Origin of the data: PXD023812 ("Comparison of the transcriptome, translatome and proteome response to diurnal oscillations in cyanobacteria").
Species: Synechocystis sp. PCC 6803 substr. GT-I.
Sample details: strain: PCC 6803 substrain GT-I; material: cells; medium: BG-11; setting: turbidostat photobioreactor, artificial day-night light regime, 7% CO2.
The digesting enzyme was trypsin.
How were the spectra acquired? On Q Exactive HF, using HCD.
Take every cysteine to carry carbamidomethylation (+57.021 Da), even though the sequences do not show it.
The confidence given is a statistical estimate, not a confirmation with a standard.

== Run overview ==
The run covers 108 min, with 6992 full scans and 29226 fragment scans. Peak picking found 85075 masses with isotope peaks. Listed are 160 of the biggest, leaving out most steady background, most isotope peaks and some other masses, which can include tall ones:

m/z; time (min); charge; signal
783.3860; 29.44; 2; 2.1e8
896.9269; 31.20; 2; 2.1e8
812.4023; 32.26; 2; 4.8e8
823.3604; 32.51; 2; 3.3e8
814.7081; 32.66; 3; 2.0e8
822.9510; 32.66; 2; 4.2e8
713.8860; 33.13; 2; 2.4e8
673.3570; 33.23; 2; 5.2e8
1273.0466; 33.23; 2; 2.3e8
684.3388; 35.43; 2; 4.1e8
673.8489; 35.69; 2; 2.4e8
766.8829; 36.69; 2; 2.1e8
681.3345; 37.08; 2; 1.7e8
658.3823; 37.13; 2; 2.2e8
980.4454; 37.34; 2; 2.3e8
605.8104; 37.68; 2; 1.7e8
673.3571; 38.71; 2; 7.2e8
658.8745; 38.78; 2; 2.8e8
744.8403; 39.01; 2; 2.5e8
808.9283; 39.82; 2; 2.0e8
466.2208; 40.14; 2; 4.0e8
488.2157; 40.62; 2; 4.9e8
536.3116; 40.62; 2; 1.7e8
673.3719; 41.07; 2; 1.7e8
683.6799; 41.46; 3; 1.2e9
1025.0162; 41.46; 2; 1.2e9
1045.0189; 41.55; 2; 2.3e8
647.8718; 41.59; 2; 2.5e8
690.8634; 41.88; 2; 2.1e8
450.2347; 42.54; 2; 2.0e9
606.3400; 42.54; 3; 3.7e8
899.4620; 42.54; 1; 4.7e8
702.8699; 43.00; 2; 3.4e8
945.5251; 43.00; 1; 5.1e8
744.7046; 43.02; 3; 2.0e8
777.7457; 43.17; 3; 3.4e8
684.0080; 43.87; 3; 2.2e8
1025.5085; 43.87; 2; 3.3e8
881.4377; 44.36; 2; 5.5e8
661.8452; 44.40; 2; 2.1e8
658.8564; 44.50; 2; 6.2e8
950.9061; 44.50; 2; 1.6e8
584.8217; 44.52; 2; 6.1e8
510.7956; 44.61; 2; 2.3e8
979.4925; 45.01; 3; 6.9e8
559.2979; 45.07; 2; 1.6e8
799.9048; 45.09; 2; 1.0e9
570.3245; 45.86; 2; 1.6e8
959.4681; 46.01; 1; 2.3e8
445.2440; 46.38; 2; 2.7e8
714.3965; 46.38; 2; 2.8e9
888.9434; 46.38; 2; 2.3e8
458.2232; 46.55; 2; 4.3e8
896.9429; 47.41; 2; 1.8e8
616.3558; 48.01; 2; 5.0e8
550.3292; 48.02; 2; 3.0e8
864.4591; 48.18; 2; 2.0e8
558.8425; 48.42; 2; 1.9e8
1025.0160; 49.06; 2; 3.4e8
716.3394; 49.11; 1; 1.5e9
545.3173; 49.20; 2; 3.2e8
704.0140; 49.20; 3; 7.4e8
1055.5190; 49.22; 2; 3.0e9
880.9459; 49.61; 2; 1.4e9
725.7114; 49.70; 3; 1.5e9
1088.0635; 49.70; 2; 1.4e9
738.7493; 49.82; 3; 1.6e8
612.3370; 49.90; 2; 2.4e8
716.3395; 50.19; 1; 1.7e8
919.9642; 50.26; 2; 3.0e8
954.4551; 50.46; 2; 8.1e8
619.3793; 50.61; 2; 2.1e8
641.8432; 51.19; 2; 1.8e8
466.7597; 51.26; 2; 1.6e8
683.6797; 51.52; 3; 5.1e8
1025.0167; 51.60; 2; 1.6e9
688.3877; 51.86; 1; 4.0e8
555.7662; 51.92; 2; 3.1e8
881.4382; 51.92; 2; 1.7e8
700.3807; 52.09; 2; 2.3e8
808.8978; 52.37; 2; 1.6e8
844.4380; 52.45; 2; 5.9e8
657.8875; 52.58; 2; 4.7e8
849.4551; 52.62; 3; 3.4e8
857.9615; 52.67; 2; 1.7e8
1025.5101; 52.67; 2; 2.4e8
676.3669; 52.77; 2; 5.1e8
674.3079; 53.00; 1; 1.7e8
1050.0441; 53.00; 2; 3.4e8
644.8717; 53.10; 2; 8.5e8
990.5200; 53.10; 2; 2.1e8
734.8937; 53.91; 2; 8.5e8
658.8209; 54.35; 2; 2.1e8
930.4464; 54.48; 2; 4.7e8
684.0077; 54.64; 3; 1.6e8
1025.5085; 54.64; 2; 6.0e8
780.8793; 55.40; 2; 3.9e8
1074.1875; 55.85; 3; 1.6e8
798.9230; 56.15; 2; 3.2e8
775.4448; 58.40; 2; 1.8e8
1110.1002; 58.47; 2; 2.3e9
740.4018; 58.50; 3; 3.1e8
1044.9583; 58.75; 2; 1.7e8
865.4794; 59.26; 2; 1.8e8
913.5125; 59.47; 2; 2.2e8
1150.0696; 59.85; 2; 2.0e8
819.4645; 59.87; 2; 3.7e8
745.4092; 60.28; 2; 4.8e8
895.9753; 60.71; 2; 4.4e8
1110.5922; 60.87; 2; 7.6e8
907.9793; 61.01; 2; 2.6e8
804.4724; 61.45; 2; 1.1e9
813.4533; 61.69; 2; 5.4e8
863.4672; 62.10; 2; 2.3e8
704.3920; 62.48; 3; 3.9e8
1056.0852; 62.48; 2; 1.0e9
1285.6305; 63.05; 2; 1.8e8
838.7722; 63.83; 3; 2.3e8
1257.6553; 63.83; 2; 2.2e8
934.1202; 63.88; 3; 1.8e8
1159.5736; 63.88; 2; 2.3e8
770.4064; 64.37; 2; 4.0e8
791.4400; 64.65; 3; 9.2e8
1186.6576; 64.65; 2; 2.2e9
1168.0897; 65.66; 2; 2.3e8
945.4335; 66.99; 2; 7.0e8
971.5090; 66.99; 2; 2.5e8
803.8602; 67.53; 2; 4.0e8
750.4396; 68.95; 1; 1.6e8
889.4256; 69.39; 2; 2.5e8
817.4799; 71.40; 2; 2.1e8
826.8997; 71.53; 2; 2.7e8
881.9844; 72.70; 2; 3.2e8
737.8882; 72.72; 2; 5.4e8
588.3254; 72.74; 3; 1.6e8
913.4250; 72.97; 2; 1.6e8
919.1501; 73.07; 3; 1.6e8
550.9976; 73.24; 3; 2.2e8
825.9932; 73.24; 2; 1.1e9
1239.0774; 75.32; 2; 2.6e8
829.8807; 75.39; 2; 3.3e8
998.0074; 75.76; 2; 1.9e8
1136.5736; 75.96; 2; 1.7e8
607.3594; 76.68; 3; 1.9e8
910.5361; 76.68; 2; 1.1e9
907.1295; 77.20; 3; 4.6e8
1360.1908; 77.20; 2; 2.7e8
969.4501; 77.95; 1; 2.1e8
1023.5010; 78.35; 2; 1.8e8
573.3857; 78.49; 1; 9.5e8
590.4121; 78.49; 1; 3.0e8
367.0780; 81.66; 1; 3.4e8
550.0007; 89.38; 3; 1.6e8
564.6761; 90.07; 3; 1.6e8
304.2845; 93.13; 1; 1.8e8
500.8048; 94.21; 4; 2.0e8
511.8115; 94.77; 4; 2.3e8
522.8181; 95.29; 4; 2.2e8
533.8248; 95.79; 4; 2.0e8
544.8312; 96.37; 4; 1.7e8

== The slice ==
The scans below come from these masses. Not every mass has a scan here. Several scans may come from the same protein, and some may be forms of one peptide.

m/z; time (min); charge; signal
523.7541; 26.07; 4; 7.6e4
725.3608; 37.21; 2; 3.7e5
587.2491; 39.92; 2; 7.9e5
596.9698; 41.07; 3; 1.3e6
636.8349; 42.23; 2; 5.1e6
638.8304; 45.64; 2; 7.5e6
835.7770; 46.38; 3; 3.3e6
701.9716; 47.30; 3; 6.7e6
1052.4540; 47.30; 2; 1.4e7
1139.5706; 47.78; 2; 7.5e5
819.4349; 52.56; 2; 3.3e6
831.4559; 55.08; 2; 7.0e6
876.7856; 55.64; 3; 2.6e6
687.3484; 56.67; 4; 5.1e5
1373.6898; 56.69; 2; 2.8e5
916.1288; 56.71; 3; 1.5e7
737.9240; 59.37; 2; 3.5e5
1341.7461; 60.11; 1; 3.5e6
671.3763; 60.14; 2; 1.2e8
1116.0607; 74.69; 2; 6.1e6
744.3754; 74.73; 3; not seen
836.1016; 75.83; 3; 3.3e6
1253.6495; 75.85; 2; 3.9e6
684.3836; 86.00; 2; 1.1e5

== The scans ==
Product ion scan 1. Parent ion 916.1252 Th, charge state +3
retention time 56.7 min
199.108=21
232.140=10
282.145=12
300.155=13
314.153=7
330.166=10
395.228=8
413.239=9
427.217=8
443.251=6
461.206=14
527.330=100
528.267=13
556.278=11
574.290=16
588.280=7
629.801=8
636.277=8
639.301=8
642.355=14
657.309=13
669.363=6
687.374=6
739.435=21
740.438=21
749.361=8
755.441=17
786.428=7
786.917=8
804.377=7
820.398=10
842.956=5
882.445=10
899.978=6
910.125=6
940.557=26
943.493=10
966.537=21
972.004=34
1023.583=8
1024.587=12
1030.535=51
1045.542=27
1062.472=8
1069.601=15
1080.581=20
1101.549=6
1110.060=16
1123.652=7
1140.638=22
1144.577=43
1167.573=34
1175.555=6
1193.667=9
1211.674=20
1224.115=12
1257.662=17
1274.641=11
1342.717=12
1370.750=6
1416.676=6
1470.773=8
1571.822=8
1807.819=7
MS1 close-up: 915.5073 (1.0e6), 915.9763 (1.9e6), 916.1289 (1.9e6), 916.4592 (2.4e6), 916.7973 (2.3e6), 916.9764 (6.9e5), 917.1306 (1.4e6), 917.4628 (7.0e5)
Interpretation: TPTLDEFGSNLTQMAAEGKLDPVVGR (secure, 99%)
From: ATP-dependent Clp protease regulatory subunit (clpC, Q55662)
Matched peaks: {"b2": 199.108, "y2": 232.140, "b3-H2O": 282.145, "b3": 300.155, "internal TLD": 330.166, "b4-H2O": 395.228, "b4": 413.239, "internal PTLD": 427.217, "y5": 527.330, "b5": 528.267, "b6-H2O": 639.301, "y6": 642.355, "b6": 657.309, "y7": 755.441, "b7": 804.377, "y16 2+": 842.956, "y25 3+": 882.445, "y17 2+": 899.978, "prec-H2O 3+": 910.125, "y9": 940.557, "y18 2+": 943.493, "y19 2+": 972.004, "y20 2+": 1045.542, "b10": 1062.472, "y10": 1069.601, "y21-NH3 2+": 1101.549, "y21 2+": 1110.060, "y11": 1140.638, "y22 2+": 1167.573, "b11": 1175.555, "y12-H2O": 1193.667, "y12": 1211.674, "y23 2+": 1224.115, "y24 2+": 1274.641, "y13": 1342.717, "y14": 1470.773, "y15": 1571.822}
Probably mixed in: MTVELINPIAIEQGM(ox)R/2 at m/z 915.98, with b4 461.206, b5 574.290, y5 636.277, b6 687.374, y6 749.361, y7 820.398, y9 1030.535, y10 1144.577, y11 1257.662, y12 1370.750

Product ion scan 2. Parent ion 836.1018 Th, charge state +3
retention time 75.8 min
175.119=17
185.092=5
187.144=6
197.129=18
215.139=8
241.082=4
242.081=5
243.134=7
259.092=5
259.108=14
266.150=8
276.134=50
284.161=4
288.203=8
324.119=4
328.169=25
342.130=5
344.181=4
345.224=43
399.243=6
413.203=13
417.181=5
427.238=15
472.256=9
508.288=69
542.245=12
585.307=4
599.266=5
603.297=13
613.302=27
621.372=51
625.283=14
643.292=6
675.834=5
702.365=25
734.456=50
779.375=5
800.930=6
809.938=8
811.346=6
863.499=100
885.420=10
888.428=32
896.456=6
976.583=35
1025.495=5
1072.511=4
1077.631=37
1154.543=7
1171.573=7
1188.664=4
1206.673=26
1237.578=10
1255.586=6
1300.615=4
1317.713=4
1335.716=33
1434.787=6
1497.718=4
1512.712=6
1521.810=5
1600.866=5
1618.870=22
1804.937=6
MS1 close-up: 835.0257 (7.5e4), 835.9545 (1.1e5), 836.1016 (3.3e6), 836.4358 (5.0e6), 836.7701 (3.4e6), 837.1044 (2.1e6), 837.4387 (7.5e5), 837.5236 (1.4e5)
Interpretation: FQPVMVGEPSVEETIEILYGLR (secure, 99%)
From: ATP-dependent Clp protease regulatory subunit (clpC, Q55662)
Matched peaks: {"y1": 175.119, "internal PS": 185.092, "internal TI-CO": 187.144, "internal PV": 197.129, "internal TI": 215.139, "internal EE-H2O": 241.082, "internal IE": 243.134, "internal EE": 259.092, "b2-NH3": 259.108, "internal PSV-H2O": 266.150, "b2": 276.134, "internal PSV": 284.161, "y2": 288.203, "internal PVM": 328.169, "internal ETI": 344.181, "y3": 345.224, "internal EPSV": 413.203, "internal MVGE": 417.181, "internal PVMV": 427.238, "b4": 472.256, "y4": 508.288, "internal PSVEE": 542.245, "b5": 603.297, "internal PVMVGE": 613.302, "y5": 621.372, "internal PSVEET": 643.292, "b6": 702.365, "y6": 734.456, "y14-H2O 2+": 800.930, "y14 2+": 809.938, "y7": 863.499, "b8": 888.428, "y8": 976.583, "b10": 1072.511, "y9": 1077.631, "b11": 1171.573, "y10-H2O": 1188.664, "y10": 1206.673, "b12": 1300.615, "y11-H2O": 1317.713, "y11": 1335.716, "y12": 1434.787, "b14-H2O": 1512.712, "y13": 1521.810, "y14-H2O": 1600.866, "y14": 1618.870, "y16": 1804.937}

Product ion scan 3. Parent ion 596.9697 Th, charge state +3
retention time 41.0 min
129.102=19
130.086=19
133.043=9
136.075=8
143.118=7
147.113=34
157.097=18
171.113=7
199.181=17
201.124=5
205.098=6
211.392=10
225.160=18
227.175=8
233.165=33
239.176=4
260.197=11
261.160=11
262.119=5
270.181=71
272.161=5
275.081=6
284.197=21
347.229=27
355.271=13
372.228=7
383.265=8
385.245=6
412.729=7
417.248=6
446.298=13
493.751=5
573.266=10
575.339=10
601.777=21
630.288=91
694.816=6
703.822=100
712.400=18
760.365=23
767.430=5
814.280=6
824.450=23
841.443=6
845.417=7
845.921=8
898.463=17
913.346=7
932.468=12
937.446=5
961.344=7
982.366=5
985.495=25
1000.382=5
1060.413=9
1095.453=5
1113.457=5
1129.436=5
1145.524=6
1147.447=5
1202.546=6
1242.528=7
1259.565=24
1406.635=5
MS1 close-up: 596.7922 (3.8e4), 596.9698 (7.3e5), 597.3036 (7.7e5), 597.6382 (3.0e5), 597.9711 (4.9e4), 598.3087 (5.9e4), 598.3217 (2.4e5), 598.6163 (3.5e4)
Interpretation: VGLLFGGCSGEHEVSIK (secure, 99%)
From: D-alanine--D-alanine ligase (ddl, P73632)
Matched peaks: {"a2": 129.102, "y1-NH3": 130.086, "imm C(cam)": 133.043, "internal GL-CO": 143.118, "y1": 147.113, "b2": 157.097, "internal GL": 171.113, "internal LL-CO": 199.181, "internal SI": 201.124, "internal FG": 205.098, "internal LL": 227.175, "internal LF-CO": 233.165, "y2": 260.197, "internal LF": 261.160, "internal FGG": 262.119, "b3": 270.181, "internal GGC": 275.081, "internal GLL": 284.197, "y3": 347.229, "a4": 355.271, "b4": 383.265, "y4": 446.298, "y10 2+": 573.266, "y5": 575.339, "y11 2+": 601.777, "y12 2+": 630.288, "y13-H2O 2+": 694.816, "y13 2+": 703.822, "y6": 712.400, "y14 2+": 760.365, "y7": 841.443, "y16 2+": 845.417, "y16 2+ isotope": 845.921, "y8": 898.463, "y9": 985.495, "y10": 1145.524, "y11": 1202.546, "y12": 1259.565, "y13": 1406.635}

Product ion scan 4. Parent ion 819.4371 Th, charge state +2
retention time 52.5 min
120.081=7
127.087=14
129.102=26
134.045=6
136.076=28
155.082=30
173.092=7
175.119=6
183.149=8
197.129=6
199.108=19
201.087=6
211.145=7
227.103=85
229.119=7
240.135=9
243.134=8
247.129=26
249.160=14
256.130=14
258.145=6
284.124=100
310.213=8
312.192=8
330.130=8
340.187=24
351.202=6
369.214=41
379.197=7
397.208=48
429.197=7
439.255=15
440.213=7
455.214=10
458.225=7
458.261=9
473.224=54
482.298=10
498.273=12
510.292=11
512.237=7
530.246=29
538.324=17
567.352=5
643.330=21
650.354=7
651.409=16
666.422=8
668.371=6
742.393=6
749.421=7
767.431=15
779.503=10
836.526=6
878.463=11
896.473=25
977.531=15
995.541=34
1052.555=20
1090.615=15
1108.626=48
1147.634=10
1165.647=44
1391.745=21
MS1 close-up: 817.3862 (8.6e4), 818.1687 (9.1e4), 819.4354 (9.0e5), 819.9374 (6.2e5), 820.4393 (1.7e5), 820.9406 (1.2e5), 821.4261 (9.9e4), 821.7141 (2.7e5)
Interpretation: EAEKPIVEVLGPEID (secure, 99%)
From: Carboxysome assembly protein CcmO (ccmO, Q55121)
Matched peaks: {"internal GP-CO": 127.087, "y1": 134.045, "internal GP": 155.082, "a2": 173.092, "internal PI-CO": 183.149, "internal PE-CO": 199.108, "b2": 201.087, "internal PI": 211.145, "internal PE": 227.103, "y2-H2O": 229.119, "internal EK-H2O": 240.135, "internal EI": 243.134, "y2": 247.129, "internal EK": 258.145, "internal GPE": 284.124, "internal PIV": 310.213, "b3": 330.130, "internal PEI": 340.187, "internal LGPE": 397.208, "internal PIVE": 439.255, "b4-H2O": 440.213, "y4-H2O": 455.214, "b4": 458.225, "y4": 473.224, "b9 2+": 498.273, "y5-H2O": 512.237, "y5": 530.246, "internal PIVEV": 538.324, "y6": 643.330, "b6-H2O": 650.354, "internal PIVEVL": 651.409, "y7": 742.393, "b7-H2O": 749.421, "b7": 767.431, "b8-H2O": 878.463, "b8": 896.473, "b9-H2O": 977.531, "b9": 995.541, "b10-H2O": 1090.615, "b10": 1108.626, "b11-H2O": 1147.634, "b11": 1165.647, "b13": 1391.745}

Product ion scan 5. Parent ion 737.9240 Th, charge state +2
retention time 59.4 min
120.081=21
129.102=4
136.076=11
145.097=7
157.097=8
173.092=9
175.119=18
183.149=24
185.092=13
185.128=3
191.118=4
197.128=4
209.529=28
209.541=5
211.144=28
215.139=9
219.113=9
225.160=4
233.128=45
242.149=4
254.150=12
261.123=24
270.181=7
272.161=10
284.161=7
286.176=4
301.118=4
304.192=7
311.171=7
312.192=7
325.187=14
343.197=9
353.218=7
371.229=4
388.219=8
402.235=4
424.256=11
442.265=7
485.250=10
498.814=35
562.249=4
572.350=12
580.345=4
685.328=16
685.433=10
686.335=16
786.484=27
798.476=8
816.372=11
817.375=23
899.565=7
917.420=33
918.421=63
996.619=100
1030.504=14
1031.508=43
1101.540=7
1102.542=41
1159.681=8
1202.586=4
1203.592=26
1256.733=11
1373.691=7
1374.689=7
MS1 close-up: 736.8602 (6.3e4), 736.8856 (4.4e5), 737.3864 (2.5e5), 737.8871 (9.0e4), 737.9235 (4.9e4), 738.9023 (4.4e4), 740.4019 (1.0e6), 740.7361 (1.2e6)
Interpretation: FAPYPITIGLLNR (secure, 99%)
From: Transcription-repair-coupling factor (mfd, Q55750)
Matched peaks: {"imm F": 120.081, "imm Y": 136.076, "y1": 175.119, "a2": 191.118, "b2": 219.113, "internal TIG-H2O": 254.150, "internal TIG": 272.161, "internal PIT": 312.192, "y9 2+": 498.814, "y5": 572.350, "y10 2+": 580.345, "y6": 685.433, "y7": 786.484, "y8": 899.565, "y9": 996.619, "y10": 1159.681, "y11": 1256.733}

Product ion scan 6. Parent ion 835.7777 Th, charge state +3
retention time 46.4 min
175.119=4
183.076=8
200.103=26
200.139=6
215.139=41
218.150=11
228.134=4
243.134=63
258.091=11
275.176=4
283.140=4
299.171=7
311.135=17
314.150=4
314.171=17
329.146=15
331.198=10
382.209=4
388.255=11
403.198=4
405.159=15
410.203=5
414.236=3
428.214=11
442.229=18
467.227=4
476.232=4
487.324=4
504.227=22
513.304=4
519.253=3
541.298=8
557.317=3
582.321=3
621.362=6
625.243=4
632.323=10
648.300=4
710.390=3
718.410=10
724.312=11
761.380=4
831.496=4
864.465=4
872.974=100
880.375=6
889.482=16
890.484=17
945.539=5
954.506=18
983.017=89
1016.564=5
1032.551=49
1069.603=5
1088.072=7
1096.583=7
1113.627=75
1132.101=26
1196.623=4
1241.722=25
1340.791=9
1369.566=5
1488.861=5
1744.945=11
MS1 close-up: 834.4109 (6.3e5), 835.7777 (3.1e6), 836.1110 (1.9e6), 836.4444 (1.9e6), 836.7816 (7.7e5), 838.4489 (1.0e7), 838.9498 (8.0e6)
Interpretation: IEAQVGYPCFVKPANLGSSVGIAK (secure, 99%)
From: D-alanine--D-alanine ligase (ddl, P73632)
Matched peaks: {"internal AQ": 200.103, "y2-H2O": 200.139, "a2": 215.139, "y2": 218.150, "internal QV": 228.134, "b2": 243.134, "internal PC": 258.091, "internal PAN": 283.140, "internal AQV": 299.171, "internal EAQ-H2O": 311.135, "b3": 314.171, "internal EAQ": 329.146, "y7 2+": 331.198, "y4": 388.255, "internal PCF": 405.159, "a4": 414.236, "internal EAQV": 428.214, "b4": 442.229, "y5": 487.324, "internal PCFV": 504.227, "a5": 513.304, "b5": 541.298, "y12 2+": 557.317, "y13 2+": 621.362, "internal PCFVK": 632.323, "y8": 718.410, "b7": 761.380, "y9": 831.496, "y17-NH3 2+": 864.465, "y17 2+": 872.974, "y10": 945.539, "y18 2+": 954.506, "y19 2+": 983.017, "y11": 1016.564, "y20 2+": 1032.551, "y21-NH3 2+": 1088.072, "y21 2+": 1096.583, "y12": 1113.627, "y22 2+": 1132.101, "y23 2+": 1196.623, "y13": 1241.722, "y14": 1340.791, "y17": 1744.945}

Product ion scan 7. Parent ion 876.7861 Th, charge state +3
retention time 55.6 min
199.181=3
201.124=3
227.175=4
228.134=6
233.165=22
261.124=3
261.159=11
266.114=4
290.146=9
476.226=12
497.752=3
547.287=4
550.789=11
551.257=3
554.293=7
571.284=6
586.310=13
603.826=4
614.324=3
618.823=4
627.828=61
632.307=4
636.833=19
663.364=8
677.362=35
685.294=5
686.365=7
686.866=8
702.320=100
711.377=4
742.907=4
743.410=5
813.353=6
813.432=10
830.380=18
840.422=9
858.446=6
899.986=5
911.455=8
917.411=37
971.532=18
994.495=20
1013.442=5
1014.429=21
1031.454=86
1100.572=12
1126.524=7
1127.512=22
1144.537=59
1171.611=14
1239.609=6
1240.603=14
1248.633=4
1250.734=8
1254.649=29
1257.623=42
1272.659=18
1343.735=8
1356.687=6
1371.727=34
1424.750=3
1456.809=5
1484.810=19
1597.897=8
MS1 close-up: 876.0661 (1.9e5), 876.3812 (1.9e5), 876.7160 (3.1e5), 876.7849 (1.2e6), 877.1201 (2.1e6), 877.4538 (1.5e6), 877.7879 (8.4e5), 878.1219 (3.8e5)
Interpretation: FIN(deam)GRPTAIEATVILNSQPEWDR (favoured, 80%)
From: Photosystem II reaction center Psb28 protein (psb28, Q55356), if the peptide is right
Matched peaks: {"internal IL-CO": 199.181, "internal TV": 201.124, "internal IL": 227.175, "internal LN": 228.134, "a2": 233.165, "b2": 261.159, "y2": 290.146, "y3": 476.226, "b10 2+": 550.789, "b11 2+": 586.310, "b12-H2O 2+": 627.828, "b12 2+": 636.833, "b13-H2O 2+": 677.362, "y5-NH3": 685.294, "b6": 686.365, "y5": 702.320, "b14 2+": 742.907, "b14 2+ isotope": 743.410, "y6-NH3": 813.353, "y6": 830.380, "b8": 858.446, "b17 2+": 899.986, "y7": 917.411, "b9": 971.532, "y8-H2O": 1013.442, "y8-NH3": 1014.429, "y8": 1031.454, "b10": 1100.572, "y9-H2O": 1126.524, "y9-NH3": 1127.512, "y9": 1144.537, "b11": 1171.611, "y10-H2O": 1239.609, "y10-NH3": 1240.603, "b12-H2O": 1254.649, "y10": 1257.623, "b12": 1272.659, "a13": 1343.735, "y11": 1356.687, "b13": 1371.727, "a14": 1456.809, "b14": 1484.810, "b15": 1597.897}

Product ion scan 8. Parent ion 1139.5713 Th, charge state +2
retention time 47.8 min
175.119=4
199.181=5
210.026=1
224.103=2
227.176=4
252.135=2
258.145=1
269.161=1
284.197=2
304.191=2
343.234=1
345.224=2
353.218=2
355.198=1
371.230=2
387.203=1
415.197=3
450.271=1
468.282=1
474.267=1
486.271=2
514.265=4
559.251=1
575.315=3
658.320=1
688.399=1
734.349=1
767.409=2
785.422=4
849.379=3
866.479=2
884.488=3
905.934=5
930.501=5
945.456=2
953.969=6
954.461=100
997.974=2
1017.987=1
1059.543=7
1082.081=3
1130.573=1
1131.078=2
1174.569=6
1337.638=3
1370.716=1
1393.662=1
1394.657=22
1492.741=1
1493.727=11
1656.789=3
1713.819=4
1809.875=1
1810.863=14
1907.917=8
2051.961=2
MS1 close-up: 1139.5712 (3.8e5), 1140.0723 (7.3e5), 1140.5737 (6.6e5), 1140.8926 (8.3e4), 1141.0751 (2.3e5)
Interpretation: LIGSPPGYVGYN(deam)EGGQLTEAVR (secure, 99%)
From: ATP-dependent Clp protease regulatory subunit (clpC, Q55662)
Matched peaks: {"y1": 175.119, "a2": 199.181, "b2": 227.176, "internal PPG": 252.135, "internal IGS": 258.145, "b3": 284.197, "a4": 343.234, "y3": 345.224, "b4-H2O": 353.218, "internal IGSP": 355.198, "b4": 371.230, "internal PPGY": 415.197, "b5-H2O": 450.271, "b5": 468.282, "y4": 474.267, "internal PPGYV": 514.265, "y5": 575.315, "y6": 688.399, "b8-H2O": 767.409, "b8": 785.422, "b9-H2O": 866.479, "b9": 884.488, "y17 2+": 905.934, "y9": 930.501, "y18-H2O 2+": 945.456, "y18 2+": 954.461, "y19 2+": 997.974, "y10": 1059.543, "prec-H2O 2+": 1130.573, "prec-H2O 2+ isotope": 1131.078, "y11": 1174.569, "y12": 1337.638, "y13": 1394.657, "y14": 1493.727, "y15": 1656.789, "y16": 1713.819, "y17": 1810.863, "y18": 1907.917, "y20": 2051.961}

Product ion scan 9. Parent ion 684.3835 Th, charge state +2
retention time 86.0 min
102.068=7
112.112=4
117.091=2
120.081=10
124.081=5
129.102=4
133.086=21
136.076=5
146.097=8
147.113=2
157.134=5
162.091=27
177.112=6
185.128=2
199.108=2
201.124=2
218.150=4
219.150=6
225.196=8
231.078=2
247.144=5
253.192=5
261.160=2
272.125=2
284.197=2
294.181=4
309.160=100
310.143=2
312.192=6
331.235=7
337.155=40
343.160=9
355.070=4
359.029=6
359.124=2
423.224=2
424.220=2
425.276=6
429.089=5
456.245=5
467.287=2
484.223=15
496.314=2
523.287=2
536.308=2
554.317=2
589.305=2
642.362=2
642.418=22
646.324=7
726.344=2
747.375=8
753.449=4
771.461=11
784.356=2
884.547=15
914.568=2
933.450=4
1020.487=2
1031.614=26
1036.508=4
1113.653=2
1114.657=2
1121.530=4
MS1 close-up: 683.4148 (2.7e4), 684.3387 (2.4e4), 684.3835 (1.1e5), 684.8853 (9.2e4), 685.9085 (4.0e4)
Interpretation: (+26)-FYFLEPTILAK (probable, 85%)
From: Photosystem II reaction center Psb28 protein (psb28, Q55356)
Matched peaks: {"imm F": 120.081, "y1-H2O": 129.102, "imm Y": 136.076, "a1": 146.097, "y1": 147.113, "internal LA-CO": 157.134, "internal LA": 185.128, "internal PT": 199.108, "y2-NH3": 201.124, "y2": 218.150, "internal FL": 261.160, "internal PTI-H2O": 294.181, "a2": 309.160, "internal PTI": 312.192, "y3": 331.235, "b2": 337.155, "internal YFL": 424.220, "internal PTIL": 425.276, "b3": 484.223, "internal PTILA": 496.314, "y6": 642.418, "b5": 726.344, "y7-H2O": 753.449, "y7": 771.461, "y8": 884.547, "y9": 1031.614}

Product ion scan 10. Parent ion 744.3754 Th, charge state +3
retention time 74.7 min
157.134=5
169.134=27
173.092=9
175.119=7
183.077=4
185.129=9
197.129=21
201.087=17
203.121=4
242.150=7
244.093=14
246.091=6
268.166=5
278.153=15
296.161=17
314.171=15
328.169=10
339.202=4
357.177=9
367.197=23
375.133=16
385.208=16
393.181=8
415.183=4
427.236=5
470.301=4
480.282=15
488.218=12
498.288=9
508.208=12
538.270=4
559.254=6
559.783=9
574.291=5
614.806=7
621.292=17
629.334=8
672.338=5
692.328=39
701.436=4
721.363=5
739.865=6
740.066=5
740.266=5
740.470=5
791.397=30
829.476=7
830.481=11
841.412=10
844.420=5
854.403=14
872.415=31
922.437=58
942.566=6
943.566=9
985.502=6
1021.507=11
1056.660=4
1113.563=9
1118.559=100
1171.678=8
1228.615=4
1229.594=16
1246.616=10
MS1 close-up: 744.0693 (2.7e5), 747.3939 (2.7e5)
Interpretation: EALALMNEIQPVMVALDDMK (secure, 99%)
From: Slr1772 protein (slr1772, P72765)
Matched peaks: {"internal AL-CO": 157.134, "internal PV-CO": 169.134, "a2": 173.092, "b2-H2O": 183.077, "internal AL": 185.129, "internal PV": 197.129, "b2": 201.087, "internal IQ": 242.150, "internal NE": 244.093, "y4-NH3 2+": 246.091, "y2": 278.153, "b3-H2O": 296.161, "b3": 314.171, "internal PVM": 328.169, "internal IQP": 339.202, "internal NEI": 357.177, "b4-H2O": 367.197, "internal MNE": 375.133, "b4": 385.208, "y3": 393.181, "internal ALDD": 415.183, "internal PVMV": 427.236, "b5-H2O": 480.282, "internal LMNE": 488.218, "b5": 498.288, "y4": 508.208, "y10 2+": 559.783, "y11-H2O 2+": 614.806, "y5": 621.292, "b6": 629.334, "y6": 692.328, "y7": 791.397, "a8": 844.420, "b8-H2O": 854.403, "b8": 872.415, "y8": 922.437, "b9": 985.502, "y9": 1021.507, "b10": 1113.563, "y10": 1118.559, "y11-H2O": 1228.615, "y11-NH3": 1229.594, "y11": 1246.616}

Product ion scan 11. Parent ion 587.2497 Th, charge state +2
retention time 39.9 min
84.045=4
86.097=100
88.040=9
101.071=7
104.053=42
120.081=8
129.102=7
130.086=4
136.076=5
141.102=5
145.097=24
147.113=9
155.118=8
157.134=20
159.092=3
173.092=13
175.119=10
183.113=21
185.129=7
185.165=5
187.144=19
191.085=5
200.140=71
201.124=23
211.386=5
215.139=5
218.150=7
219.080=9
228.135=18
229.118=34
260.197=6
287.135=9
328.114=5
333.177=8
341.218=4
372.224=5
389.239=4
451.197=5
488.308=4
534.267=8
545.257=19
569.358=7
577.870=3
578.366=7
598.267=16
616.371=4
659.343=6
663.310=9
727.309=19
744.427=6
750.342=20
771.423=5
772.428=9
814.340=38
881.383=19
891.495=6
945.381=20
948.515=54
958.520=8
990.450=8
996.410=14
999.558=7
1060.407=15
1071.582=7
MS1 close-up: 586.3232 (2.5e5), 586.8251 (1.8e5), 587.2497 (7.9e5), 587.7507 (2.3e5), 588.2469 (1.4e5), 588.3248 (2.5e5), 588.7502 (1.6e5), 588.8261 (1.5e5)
Interpretation: LDMSEFM(ox)ER (secure, 99%)
From: ATP-dependent Clp protease regulatory subunit (clpC, Q55662)
Matched peaks: {"imm E-H2O": 84.045, "imm L/I": 86.097, "imm D": 88.040, "imm M": 104.053, "imm F": 120.081, "y1": 175.119, "a2": 201.124, "b2": 229.118, "y2-NH3": 287.135, "y3": 451.197, "y4-CH4SO": 534.267, "y4": 598.267, "y5-CH4SO": 663.310, "y5": 727.309, "y6-CH4SO": 750.342, "y6": 814.340, "y7-CH4SO": 881.383, "y7": 945.381, "y8-CH4SO": 996.410, "y8": 1060.407}

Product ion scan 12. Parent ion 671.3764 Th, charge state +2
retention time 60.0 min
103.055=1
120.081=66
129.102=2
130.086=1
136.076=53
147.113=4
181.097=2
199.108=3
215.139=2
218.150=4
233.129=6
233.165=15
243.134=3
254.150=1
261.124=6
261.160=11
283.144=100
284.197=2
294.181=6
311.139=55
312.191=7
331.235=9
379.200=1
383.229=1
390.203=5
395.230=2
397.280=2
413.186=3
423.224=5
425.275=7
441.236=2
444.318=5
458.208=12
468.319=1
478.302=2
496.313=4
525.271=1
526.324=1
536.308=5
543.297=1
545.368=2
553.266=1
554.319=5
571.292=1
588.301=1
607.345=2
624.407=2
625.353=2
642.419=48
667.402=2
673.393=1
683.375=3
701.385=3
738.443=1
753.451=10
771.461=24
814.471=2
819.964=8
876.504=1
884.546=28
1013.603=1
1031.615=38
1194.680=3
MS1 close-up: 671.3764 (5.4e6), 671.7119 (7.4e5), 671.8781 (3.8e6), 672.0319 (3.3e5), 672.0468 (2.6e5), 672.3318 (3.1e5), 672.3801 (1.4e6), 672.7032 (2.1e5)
Against scan 9, the neutral mass is about 26.01 Da lighter. The peaks in common include that scan's y1, y2, y3, y6, y7, y8 and y9. Moved by the same mass: scan 9's b2 to 311.139, b3 to 458.208.
Interpretation: FYFLEPTILAK (secure, 99%)
From: Photosystem II reaction center Psb28 protein (psb28, Q55356)
Matched peaks: {"imm F": 120.081, "y1-H2O": 129.102, "y1-NH3": 130.086, "imm Y": 136.076, "y1": 147.113, "internal PT-H2O": 181.097, "internal PT": 199.108, "internal TI": 215.139, "y2": 218.150, "internal FL-CO": 233.165, "internal LE": 243.134, "internal FL": 261.160, "a2": 283.144, "internal PTI-H2O": 294.181, "b2": 311.139, "internal PTI": 312.191, "y3": 331.235, "internal FLE": 390.203, "internal PTIL": 425.275, "internal LEPT": 441.236, "y4": 444.318, "b3": 458.208, "internal PTILA": 496.313, "a4": 543.297, "y5": 545.368, "internal YFLE": 553.266, "b4": 571.292, "y6-H2O": 624.407, "y6": 642.419, "y7-H2O": 753.451, "y7": 771.461, "y8": 884.546, "y9-H2O": 1013.603, "y9": 1031.615, "y10": 1194.680}

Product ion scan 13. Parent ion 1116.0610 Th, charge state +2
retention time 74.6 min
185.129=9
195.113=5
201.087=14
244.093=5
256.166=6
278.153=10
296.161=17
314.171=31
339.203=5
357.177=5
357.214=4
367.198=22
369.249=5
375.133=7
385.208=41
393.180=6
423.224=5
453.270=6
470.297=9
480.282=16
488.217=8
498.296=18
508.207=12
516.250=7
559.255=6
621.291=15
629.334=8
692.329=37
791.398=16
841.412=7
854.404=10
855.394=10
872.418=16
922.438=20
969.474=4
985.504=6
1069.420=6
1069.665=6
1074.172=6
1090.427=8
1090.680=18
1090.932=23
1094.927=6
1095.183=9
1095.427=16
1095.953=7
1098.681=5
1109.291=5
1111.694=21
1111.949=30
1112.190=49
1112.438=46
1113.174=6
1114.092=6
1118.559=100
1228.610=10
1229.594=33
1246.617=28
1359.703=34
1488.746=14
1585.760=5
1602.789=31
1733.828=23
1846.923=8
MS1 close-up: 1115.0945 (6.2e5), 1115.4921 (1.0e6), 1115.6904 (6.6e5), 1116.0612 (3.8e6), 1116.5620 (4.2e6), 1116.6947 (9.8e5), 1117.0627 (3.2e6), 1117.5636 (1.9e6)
The same neutral mass as scan 10, at another charge and at about the same time. Shared peaks include scan 10's y3, y4, y5, y6, y7, y8, y10 and y11.
Interpretation: EALALMNEIQPVMVALDDMK (secure, 99%)
From: Slr1772 protein (slr1772, P72765)
Matched peaks: {"internal AL": 185.129, "b2": 201.087, "internal NE": 244.093, "internal ALA": 256.166, "y2": 278.153, "b3-H2O": 296.161, "b3": 314.171, "internal IQP": 339.203, "internal NEI": 357.177, "a4": 357.214, "b4-H2O": 367.198, "internal ALAL": 369.249, "internal MNE": 375.133, "b4": 385.208, "y3": 393.180, "a5": 470.297, "b5-H2O": 480.282, "internal LMNE": 488.217, "b5": 498.296, "y4": 508.207, "y5": 621.291, "b6": 629.334, "y6": 692.329, "y7": 791.398, "b8-H2O": 854.404, "b8-NH3": 855.394, "b8": 872.418, "y8": 922.438, "b9": 985.504, "y10": 1118.559, "y11-H2O": 1228.610, "y11-NH3": 1229.594, "y11": 1246.617, "y12": 1359.703, "y13": 1488.746, "y14-NH3": 1585.760, "y14": 1602.789, "y15": 1733.828, "y16": 1846.923}

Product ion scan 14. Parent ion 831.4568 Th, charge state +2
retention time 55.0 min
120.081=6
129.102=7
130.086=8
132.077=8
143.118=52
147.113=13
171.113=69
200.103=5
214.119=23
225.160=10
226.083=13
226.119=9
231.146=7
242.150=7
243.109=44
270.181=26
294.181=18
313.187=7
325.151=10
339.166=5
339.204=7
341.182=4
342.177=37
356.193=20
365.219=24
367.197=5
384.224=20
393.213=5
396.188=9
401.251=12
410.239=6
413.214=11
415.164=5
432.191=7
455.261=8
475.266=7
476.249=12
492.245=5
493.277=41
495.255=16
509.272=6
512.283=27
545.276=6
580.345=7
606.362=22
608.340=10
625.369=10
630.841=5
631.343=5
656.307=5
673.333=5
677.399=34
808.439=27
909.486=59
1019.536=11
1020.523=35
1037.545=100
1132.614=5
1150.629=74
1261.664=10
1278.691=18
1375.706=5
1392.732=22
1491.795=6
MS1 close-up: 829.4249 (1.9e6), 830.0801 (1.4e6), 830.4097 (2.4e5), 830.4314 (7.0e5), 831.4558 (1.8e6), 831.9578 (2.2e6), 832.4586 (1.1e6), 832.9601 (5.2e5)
Interpretation: AVVNQIQTMAIQAFK (secure, 99%)
From: D-alanine--D-alanine ligase (ddl, P73632)
Matched peaks: {"imm F": 120.081, "y1-H2O": 129.102, "y1-NH3": 130.086, "a2": 143.118, "y1": 147.113, "b2": 171.113, "internal QA": 200.103, "internal VN": 214.119, "internal QI": 242.150, "internal NQ": 243.109, "b3": 270.181, "y2": 294.181, "internal VVN": 313.187, "internal VNQ": 342.177, "internal NQI": 356.193, "y3": 365.219, "b4-NH3": 367.197, "b4": 384.224, "internal QTMA": 432.191, "internal VNQI": 455.261, "y4-H2O": 475.266, "y4-NH3": 476.249, "y4": 493.277, "b5-NH3": 495.255, "b5": 512.283, "y5": 606.362, "b6-NH3": 608.340, "b6": 625.369, "y11-H2O 2+": 630.841, "y11-H2O 2+ isotope": 631.343, "y6": 677.399, "y7": 808.439, "y8": 909.486, "y9-H2O": 1019.536, "y9-NH3": 1020.523, "y9": 1037.545, "y10-H2O": 1132.614, "y10": 1150.629, "y11-NH3": 1261.664, "y11": 1278.691, "y12-NH3": 1375.706, "y12": 1392.732, "y13": 1491.795}

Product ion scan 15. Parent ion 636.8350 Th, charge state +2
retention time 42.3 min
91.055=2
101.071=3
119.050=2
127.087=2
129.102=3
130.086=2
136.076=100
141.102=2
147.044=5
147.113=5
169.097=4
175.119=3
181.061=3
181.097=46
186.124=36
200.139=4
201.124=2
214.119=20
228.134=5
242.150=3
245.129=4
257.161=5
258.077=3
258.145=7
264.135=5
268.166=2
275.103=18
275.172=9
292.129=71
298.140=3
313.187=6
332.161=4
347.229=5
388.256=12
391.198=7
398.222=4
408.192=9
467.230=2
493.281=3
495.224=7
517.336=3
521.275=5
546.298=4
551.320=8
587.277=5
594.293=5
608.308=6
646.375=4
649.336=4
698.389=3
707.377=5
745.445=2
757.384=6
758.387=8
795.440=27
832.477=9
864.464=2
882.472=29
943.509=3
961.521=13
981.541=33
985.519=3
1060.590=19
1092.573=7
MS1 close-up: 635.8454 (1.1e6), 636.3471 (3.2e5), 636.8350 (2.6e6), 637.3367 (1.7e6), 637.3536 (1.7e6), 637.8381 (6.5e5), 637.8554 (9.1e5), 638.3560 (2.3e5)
Interpretation: YQVSPFYIQK (secure, 99%)
From: D-alanine--D-alanine ligase (ddl, P73632)
Matched peaks: {"imm Q": 101.071, "y1-H2O": 129.102, "y1-NH3": 130.086, "imm Y": 136.076, "y1": 147.113, "internal QV-CO": 200.139, "internal QV": 228.134, "internal IQ": 242.150, "internal PF": 245.129, "y2-H2O": 257.161, "y2-NH3": 258.145, "a2": 264.135, "b2-NH3": 275.103, "y2": 275.172, "b2": 292.129, "internal SPF": 332.161, "y3": 388.256, "b3": 391.198, "y6 2+": 398.222, "internal PFY": 408.192, "internal SPFY": 495.224, "internal PFYI": 521.275, "y9-H2O 2+": 546.298, "y4": 551.320, "internal PFYIQ": 649.336, "y5": 698.389, "y6": 795.440, "y7-H2O": 864.464, "y7": 882.472, "y8": 981.541, "y9-NH3": 1092.573}

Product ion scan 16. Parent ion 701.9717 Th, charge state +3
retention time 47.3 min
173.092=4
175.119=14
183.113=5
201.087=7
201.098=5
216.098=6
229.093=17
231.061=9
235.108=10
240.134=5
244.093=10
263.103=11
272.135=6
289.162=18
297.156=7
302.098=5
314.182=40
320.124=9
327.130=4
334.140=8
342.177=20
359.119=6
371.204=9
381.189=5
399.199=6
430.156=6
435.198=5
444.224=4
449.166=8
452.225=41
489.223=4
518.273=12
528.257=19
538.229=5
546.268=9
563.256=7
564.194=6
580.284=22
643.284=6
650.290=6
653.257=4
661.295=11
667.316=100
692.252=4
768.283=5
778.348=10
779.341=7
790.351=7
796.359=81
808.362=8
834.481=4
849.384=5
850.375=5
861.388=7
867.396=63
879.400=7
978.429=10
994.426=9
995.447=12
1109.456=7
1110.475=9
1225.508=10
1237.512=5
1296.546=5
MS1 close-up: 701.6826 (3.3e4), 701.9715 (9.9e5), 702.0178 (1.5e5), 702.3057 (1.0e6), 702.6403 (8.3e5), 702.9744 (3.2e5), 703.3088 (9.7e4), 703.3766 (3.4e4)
Interpretation: GGGGLGFDFADDQAESQYNR (secure, 99%)
From: ATP-dependent Clp protease regulatory subunit (clpC, Q55662)
Matched peaks: {"internal AE-CO": 173.092, "y1": 175.119, "internal AE": 201.087, "a4": 201.098, "internal SQ": 216.098, "b4": 229.093, "internal DD": 231.061, "internal FD-CO": 235.108, "internal DQ": 244.093, "internal FD": 263.103, "y2-NH3": 272.135, "y2": 289.162, "internal ADD": 302.098, "a5": 314.182, "internal GFD": 320.124, "internal DFA": 334.140, "b5": 342.177, "internal DDQ": 359.119, "a6": 371.204, "b6-H2O": 381.189, "b6": 399.199, "internal ADDQ": 430.156, "y3-NH3": 435.198, "internal DFAD": 449.166, "y3": 452.225, "y8-H2O 2+": 489.223, "a7": 518.273, "b7-H2O": 528.257, "b7": 546.268, "y4-NH3": 563.256, "y4": 580.284, "b8-H2O": 643.284, "y5-NH3": 650.290, "b8": 661.295, "y5": 667.316, "y6-H2O": 778.348, "b9-H2O": 790.351, "y6": 796.359, "b9": 808.362, "y7-H2O": 849.384, "y7-NH3": 850.375, "b10-H2O": 861.388, "y7": 867.396, "b10": 879.400, "y8-NH3": 978.429, "b11": 994.426, "y8": 995.447, "b12": 1109.456, "y9": 1110.475, "y10": 1225.508, "b13": 1237.512, "y11": 1296.546}

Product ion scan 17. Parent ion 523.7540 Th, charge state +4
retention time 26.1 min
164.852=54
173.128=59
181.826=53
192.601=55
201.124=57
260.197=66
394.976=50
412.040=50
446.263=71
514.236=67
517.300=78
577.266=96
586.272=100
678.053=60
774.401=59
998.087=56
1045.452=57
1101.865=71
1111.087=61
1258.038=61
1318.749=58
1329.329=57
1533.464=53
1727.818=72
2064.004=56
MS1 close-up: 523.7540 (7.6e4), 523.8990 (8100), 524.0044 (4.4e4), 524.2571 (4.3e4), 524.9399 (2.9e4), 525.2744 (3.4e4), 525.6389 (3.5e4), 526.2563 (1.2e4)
Interpretation: EKDDAVRNQDFEQAGELK (probable, 90%)
From: ATP-dependent Clp protease regulatory subunit (clpC, Q55662)
Matched peaks: {"y2": 260.197, "y4": 446.263, "internal RNQD": 514.236, "y5": 517.300, "b10-H2O 2+": 577.266, "b10 2+": 586.272, "y7": 774.401}

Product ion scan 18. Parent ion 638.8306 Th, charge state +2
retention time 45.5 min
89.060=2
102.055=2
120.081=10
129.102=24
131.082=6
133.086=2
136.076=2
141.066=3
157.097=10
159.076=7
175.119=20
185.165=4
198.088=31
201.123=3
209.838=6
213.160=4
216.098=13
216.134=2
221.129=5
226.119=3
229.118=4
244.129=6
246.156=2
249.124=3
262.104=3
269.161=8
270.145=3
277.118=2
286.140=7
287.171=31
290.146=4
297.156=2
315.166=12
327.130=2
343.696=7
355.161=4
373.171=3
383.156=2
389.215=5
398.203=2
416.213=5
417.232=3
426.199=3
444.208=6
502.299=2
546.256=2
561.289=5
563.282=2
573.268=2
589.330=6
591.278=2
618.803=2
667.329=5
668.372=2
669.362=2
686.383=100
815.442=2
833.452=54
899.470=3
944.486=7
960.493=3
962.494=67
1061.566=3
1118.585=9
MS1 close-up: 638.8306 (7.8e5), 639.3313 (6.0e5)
Interpretation: ASGVEFPSLVDR (secure, 99%)
From: D-alanine--D-alanine ligase (ddl, P73632)
Matched peaks: {"imm E": 102.055, "imm F": 120.081, "internal GV-CO": 129.102, "a2": 131.082, "b2-H2O": 141.066, "internal GV": 157.097, "b2": 159.076, "y1": 175.119, "internal LV-CO": 185.165, "b3-H2O": 198.088, "internal SL": 201.123, "internal LV": 213.160, "b3": 216.098, "internal SGV-H2O": 226.119, "internal VE": 229.118, "internal SGV": 244.129, "internal EF-CO": 249.124, "internal EF": 277.118, "internal GVE": 286.140, "a4": 287.171, "y2": 290.146, "b4-H2O": 297.156, "b4": 315.166, "y6 2+": 343.696, "internal SGVE": 373.171, "y3": 389.215, "a5": 416.213, "y7 2+": 417.232, "b5-H2O": 426.199, "b5": 444.208, "y4": 502.299, "a6": 563.282, "b6-H2O": 573.268, "y5": 589.330, "b6": 591.278, "y6-H2O": 668.372, "y6-NH3": 669.362, "y6": 686.383, "y7-H2O": 815.442, "y7": 833.452, "y8-H2O": 944.486, "y8": 962.494, "y9": 1061.566, "y10": 1118.585}

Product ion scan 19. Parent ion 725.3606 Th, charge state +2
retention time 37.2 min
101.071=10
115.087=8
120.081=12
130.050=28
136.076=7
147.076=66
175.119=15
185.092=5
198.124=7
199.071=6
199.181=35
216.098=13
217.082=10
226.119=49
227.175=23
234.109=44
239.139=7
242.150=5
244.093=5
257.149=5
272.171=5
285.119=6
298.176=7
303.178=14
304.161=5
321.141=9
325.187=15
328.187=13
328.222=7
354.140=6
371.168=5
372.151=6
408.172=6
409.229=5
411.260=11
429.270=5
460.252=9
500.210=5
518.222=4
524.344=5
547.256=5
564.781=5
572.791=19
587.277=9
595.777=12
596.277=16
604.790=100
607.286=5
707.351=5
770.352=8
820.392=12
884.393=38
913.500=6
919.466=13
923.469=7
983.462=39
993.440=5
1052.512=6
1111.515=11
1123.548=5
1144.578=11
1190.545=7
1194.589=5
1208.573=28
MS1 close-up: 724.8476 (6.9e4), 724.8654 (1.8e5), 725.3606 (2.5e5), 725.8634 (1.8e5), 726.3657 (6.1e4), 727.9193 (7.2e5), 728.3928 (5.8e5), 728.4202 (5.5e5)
Interpretation: AGLPQVNYM(ox)GVER (secure, 99%)
From: D-alanine--D-alanine ligase (ddl, P73632)
Matched peaks: {"a2": 101.071, "imm Y": 136.076, "y1": 175.119, "b3": 242.150, "y2": 304.161, "internal PQV": 325.187, "y4": 460.252, "y9-H2O 2+": 547.256, "y10-CH4SO 2+": 572.791, "y10-NH3 2+": 596.277, "y10 2+": 604.790, "y5": 607.286, "y6": 770.352, "y7-CH4SO": 820.392, "y7": 884.393, "y8-CH4SO": 919.466, "y8": 983.462, "y9": 1111.515, "y10-CH4SO": 1144.578, "y10": 1208.573}

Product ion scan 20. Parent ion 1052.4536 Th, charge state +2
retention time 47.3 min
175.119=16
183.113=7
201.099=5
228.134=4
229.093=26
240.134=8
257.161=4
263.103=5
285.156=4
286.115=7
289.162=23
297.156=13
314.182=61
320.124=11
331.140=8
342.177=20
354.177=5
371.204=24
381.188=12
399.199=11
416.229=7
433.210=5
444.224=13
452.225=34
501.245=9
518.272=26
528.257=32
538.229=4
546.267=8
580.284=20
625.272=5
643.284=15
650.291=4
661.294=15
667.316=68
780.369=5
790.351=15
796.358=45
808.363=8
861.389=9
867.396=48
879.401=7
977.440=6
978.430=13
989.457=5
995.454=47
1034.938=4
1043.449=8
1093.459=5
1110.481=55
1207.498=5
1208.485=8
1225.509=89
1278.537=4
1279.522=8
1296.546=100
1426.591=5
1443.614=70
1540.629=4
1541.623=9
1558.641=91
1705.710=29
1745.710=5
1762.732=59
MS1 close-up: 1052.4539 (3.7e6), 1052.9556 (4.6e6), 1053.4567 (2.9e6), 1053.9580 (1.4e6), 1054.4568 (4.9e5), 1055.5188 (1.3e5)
The same neutral mass as scan 16, at another charge and at about the same time. The peaks in common include that scan's y4, y5, y6, y7, y8, y9, y10 and y11.
Interpretation: GGGGLGFDFADDQAESQYNR (secure, 99%)
From: ATP-dependent Clp protease regulatory subunit (clpC, Q55662)
Matched peaks: {"y1": 175.119, "a4": 201.099, "internal GGL": 228.134, "b4": 229.093, "internal FD": 263.103, "internal GGGL": 285.156, "y2": 289.162, "a5": 314.182, "internal GFD": 320.124, "b5": 342.177, "a6": 371.204, "b6-H2O": 381.188, "b6": 399.199, "internal LGFD": 433.210, "y3": 452.225, "a7": 518.272, "b7-H2O": 528.257, "b7": 546.267, "y4": 580.284, "b8-H2O": 643.284, "y5-NH3": 650.291, "b8": 661.294, "y5": 667.316, "a9": 780.369, "b9-H2O": 790.351, "y6": 796.358, "b9": 808.363, "b10-H2O": 861.389, "y7": 867.396, "b10": 879.401, "y8-H2O": 977.440, "y8-NH3": 978.430, "y8": 995.454, "prec-H2O 2+": 1043.449, "y9-NH3": 1093.459, "y9": 1110.481, "y10-H2O": 1207.498, "y10-NH3": 1208.485, "y10": 1225.509, "y11-H2O": 1278.537, "y11-NH3": 1279.522, "y11": 1296.546, "y12-NH3": 1426.591, "y12": 1443.614, "y13-H2O": 1540.629, "y13-NH3": 1541.623, "y13": 1558.641, "y14": 1705.710, "y15-NH3": 1745.710, "y15": 1762.732}

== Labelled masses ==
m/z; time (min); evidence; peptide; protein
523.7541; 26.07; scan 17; EKDDAVRNQDFEQAGELK; clpC
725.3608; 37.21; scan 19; AGLPQVNYM(ox)GVER; ddl
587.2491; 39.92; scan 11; LDMSEFM(ox)ER; clpC
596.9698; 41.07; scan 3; VGLLFGGCSGEHEVSIK; ddl
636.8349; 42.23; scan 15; YQVSPFYIQK; ddl
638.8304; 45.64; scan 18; ASGVEFPSLVDR; ddl
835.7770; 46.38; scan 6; IEAQVGYPCFVKPANLGSSVGIAK; ddl
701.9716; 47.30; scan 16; GGGGLGFDFADDQAESQYNR; clpC
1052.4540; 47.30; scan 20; GGGGLGFDFADDQAESQYNR; clpC
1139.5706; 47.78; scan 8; LIGSPPGYVGYN(deam)EGGQLTEAVR; clpC
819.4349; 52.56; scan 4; EAEKPIVEVLGPEID; ccmO
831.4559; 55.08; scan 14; AVVNQIQTMAIQAFK; ddl
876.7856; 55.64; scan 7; FIN(deam)GRPTAIEATVILNSQPEWDR (uncertain); psb28, if the peptide is right
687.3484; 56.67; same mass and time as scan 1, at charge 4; TPTLDEFGSNLTQMAAEGKLDPVVGR; clpC
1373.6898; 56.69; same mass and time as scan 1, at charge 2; TPTLDEFGSNLTQMAAEGKLDPVVGR; clpC
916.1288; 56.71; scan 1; TPTLDEFGSNLTQMAAEGKLDPVVGR; clpC
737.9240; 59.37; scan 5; FAPYPITIGLLNR; mfd
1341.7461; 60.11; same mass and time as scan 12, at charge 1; FYFLEPTILAK; psb28
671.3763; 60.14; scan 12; FYFLEPTILAK; psb28
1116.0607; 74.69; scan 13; EALALMNEIQPVMVALDDMK; Slr1772 protein (P72765)
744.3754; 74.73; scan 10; EALALMNEIQPVMVALDDMK; Slr1772 protein (P72765)
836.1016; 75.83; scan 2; FQPVMVGEPSVEETIEILYGLR; clpC
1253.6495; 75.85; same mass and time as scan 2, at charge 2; FQPVMVGEPSVEETIEILYGLR; clpC
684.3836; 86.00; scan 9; (+26)-FYFLEPTILAK; psb28

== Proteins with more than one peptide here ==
- Scans 1, 2, 8, 11, 16, 17 and 20: 6 peptides of ATP-dependent Clp protease regulatory subunit (clpC, Q55662). These scans cover residues 160-185, 334-355, 426-443, 572-580, 586-607 and 668-687 of its 821 residues.
- Scans 3, 6, 14, 15, 18 and 19: 6 peptides of D-alanine--D-alanine ligase (ddl, P73632). These scans cover residues 3-19, 37-46, 138-150, 167-190, 270-284 and 328-339 of its 354 residues.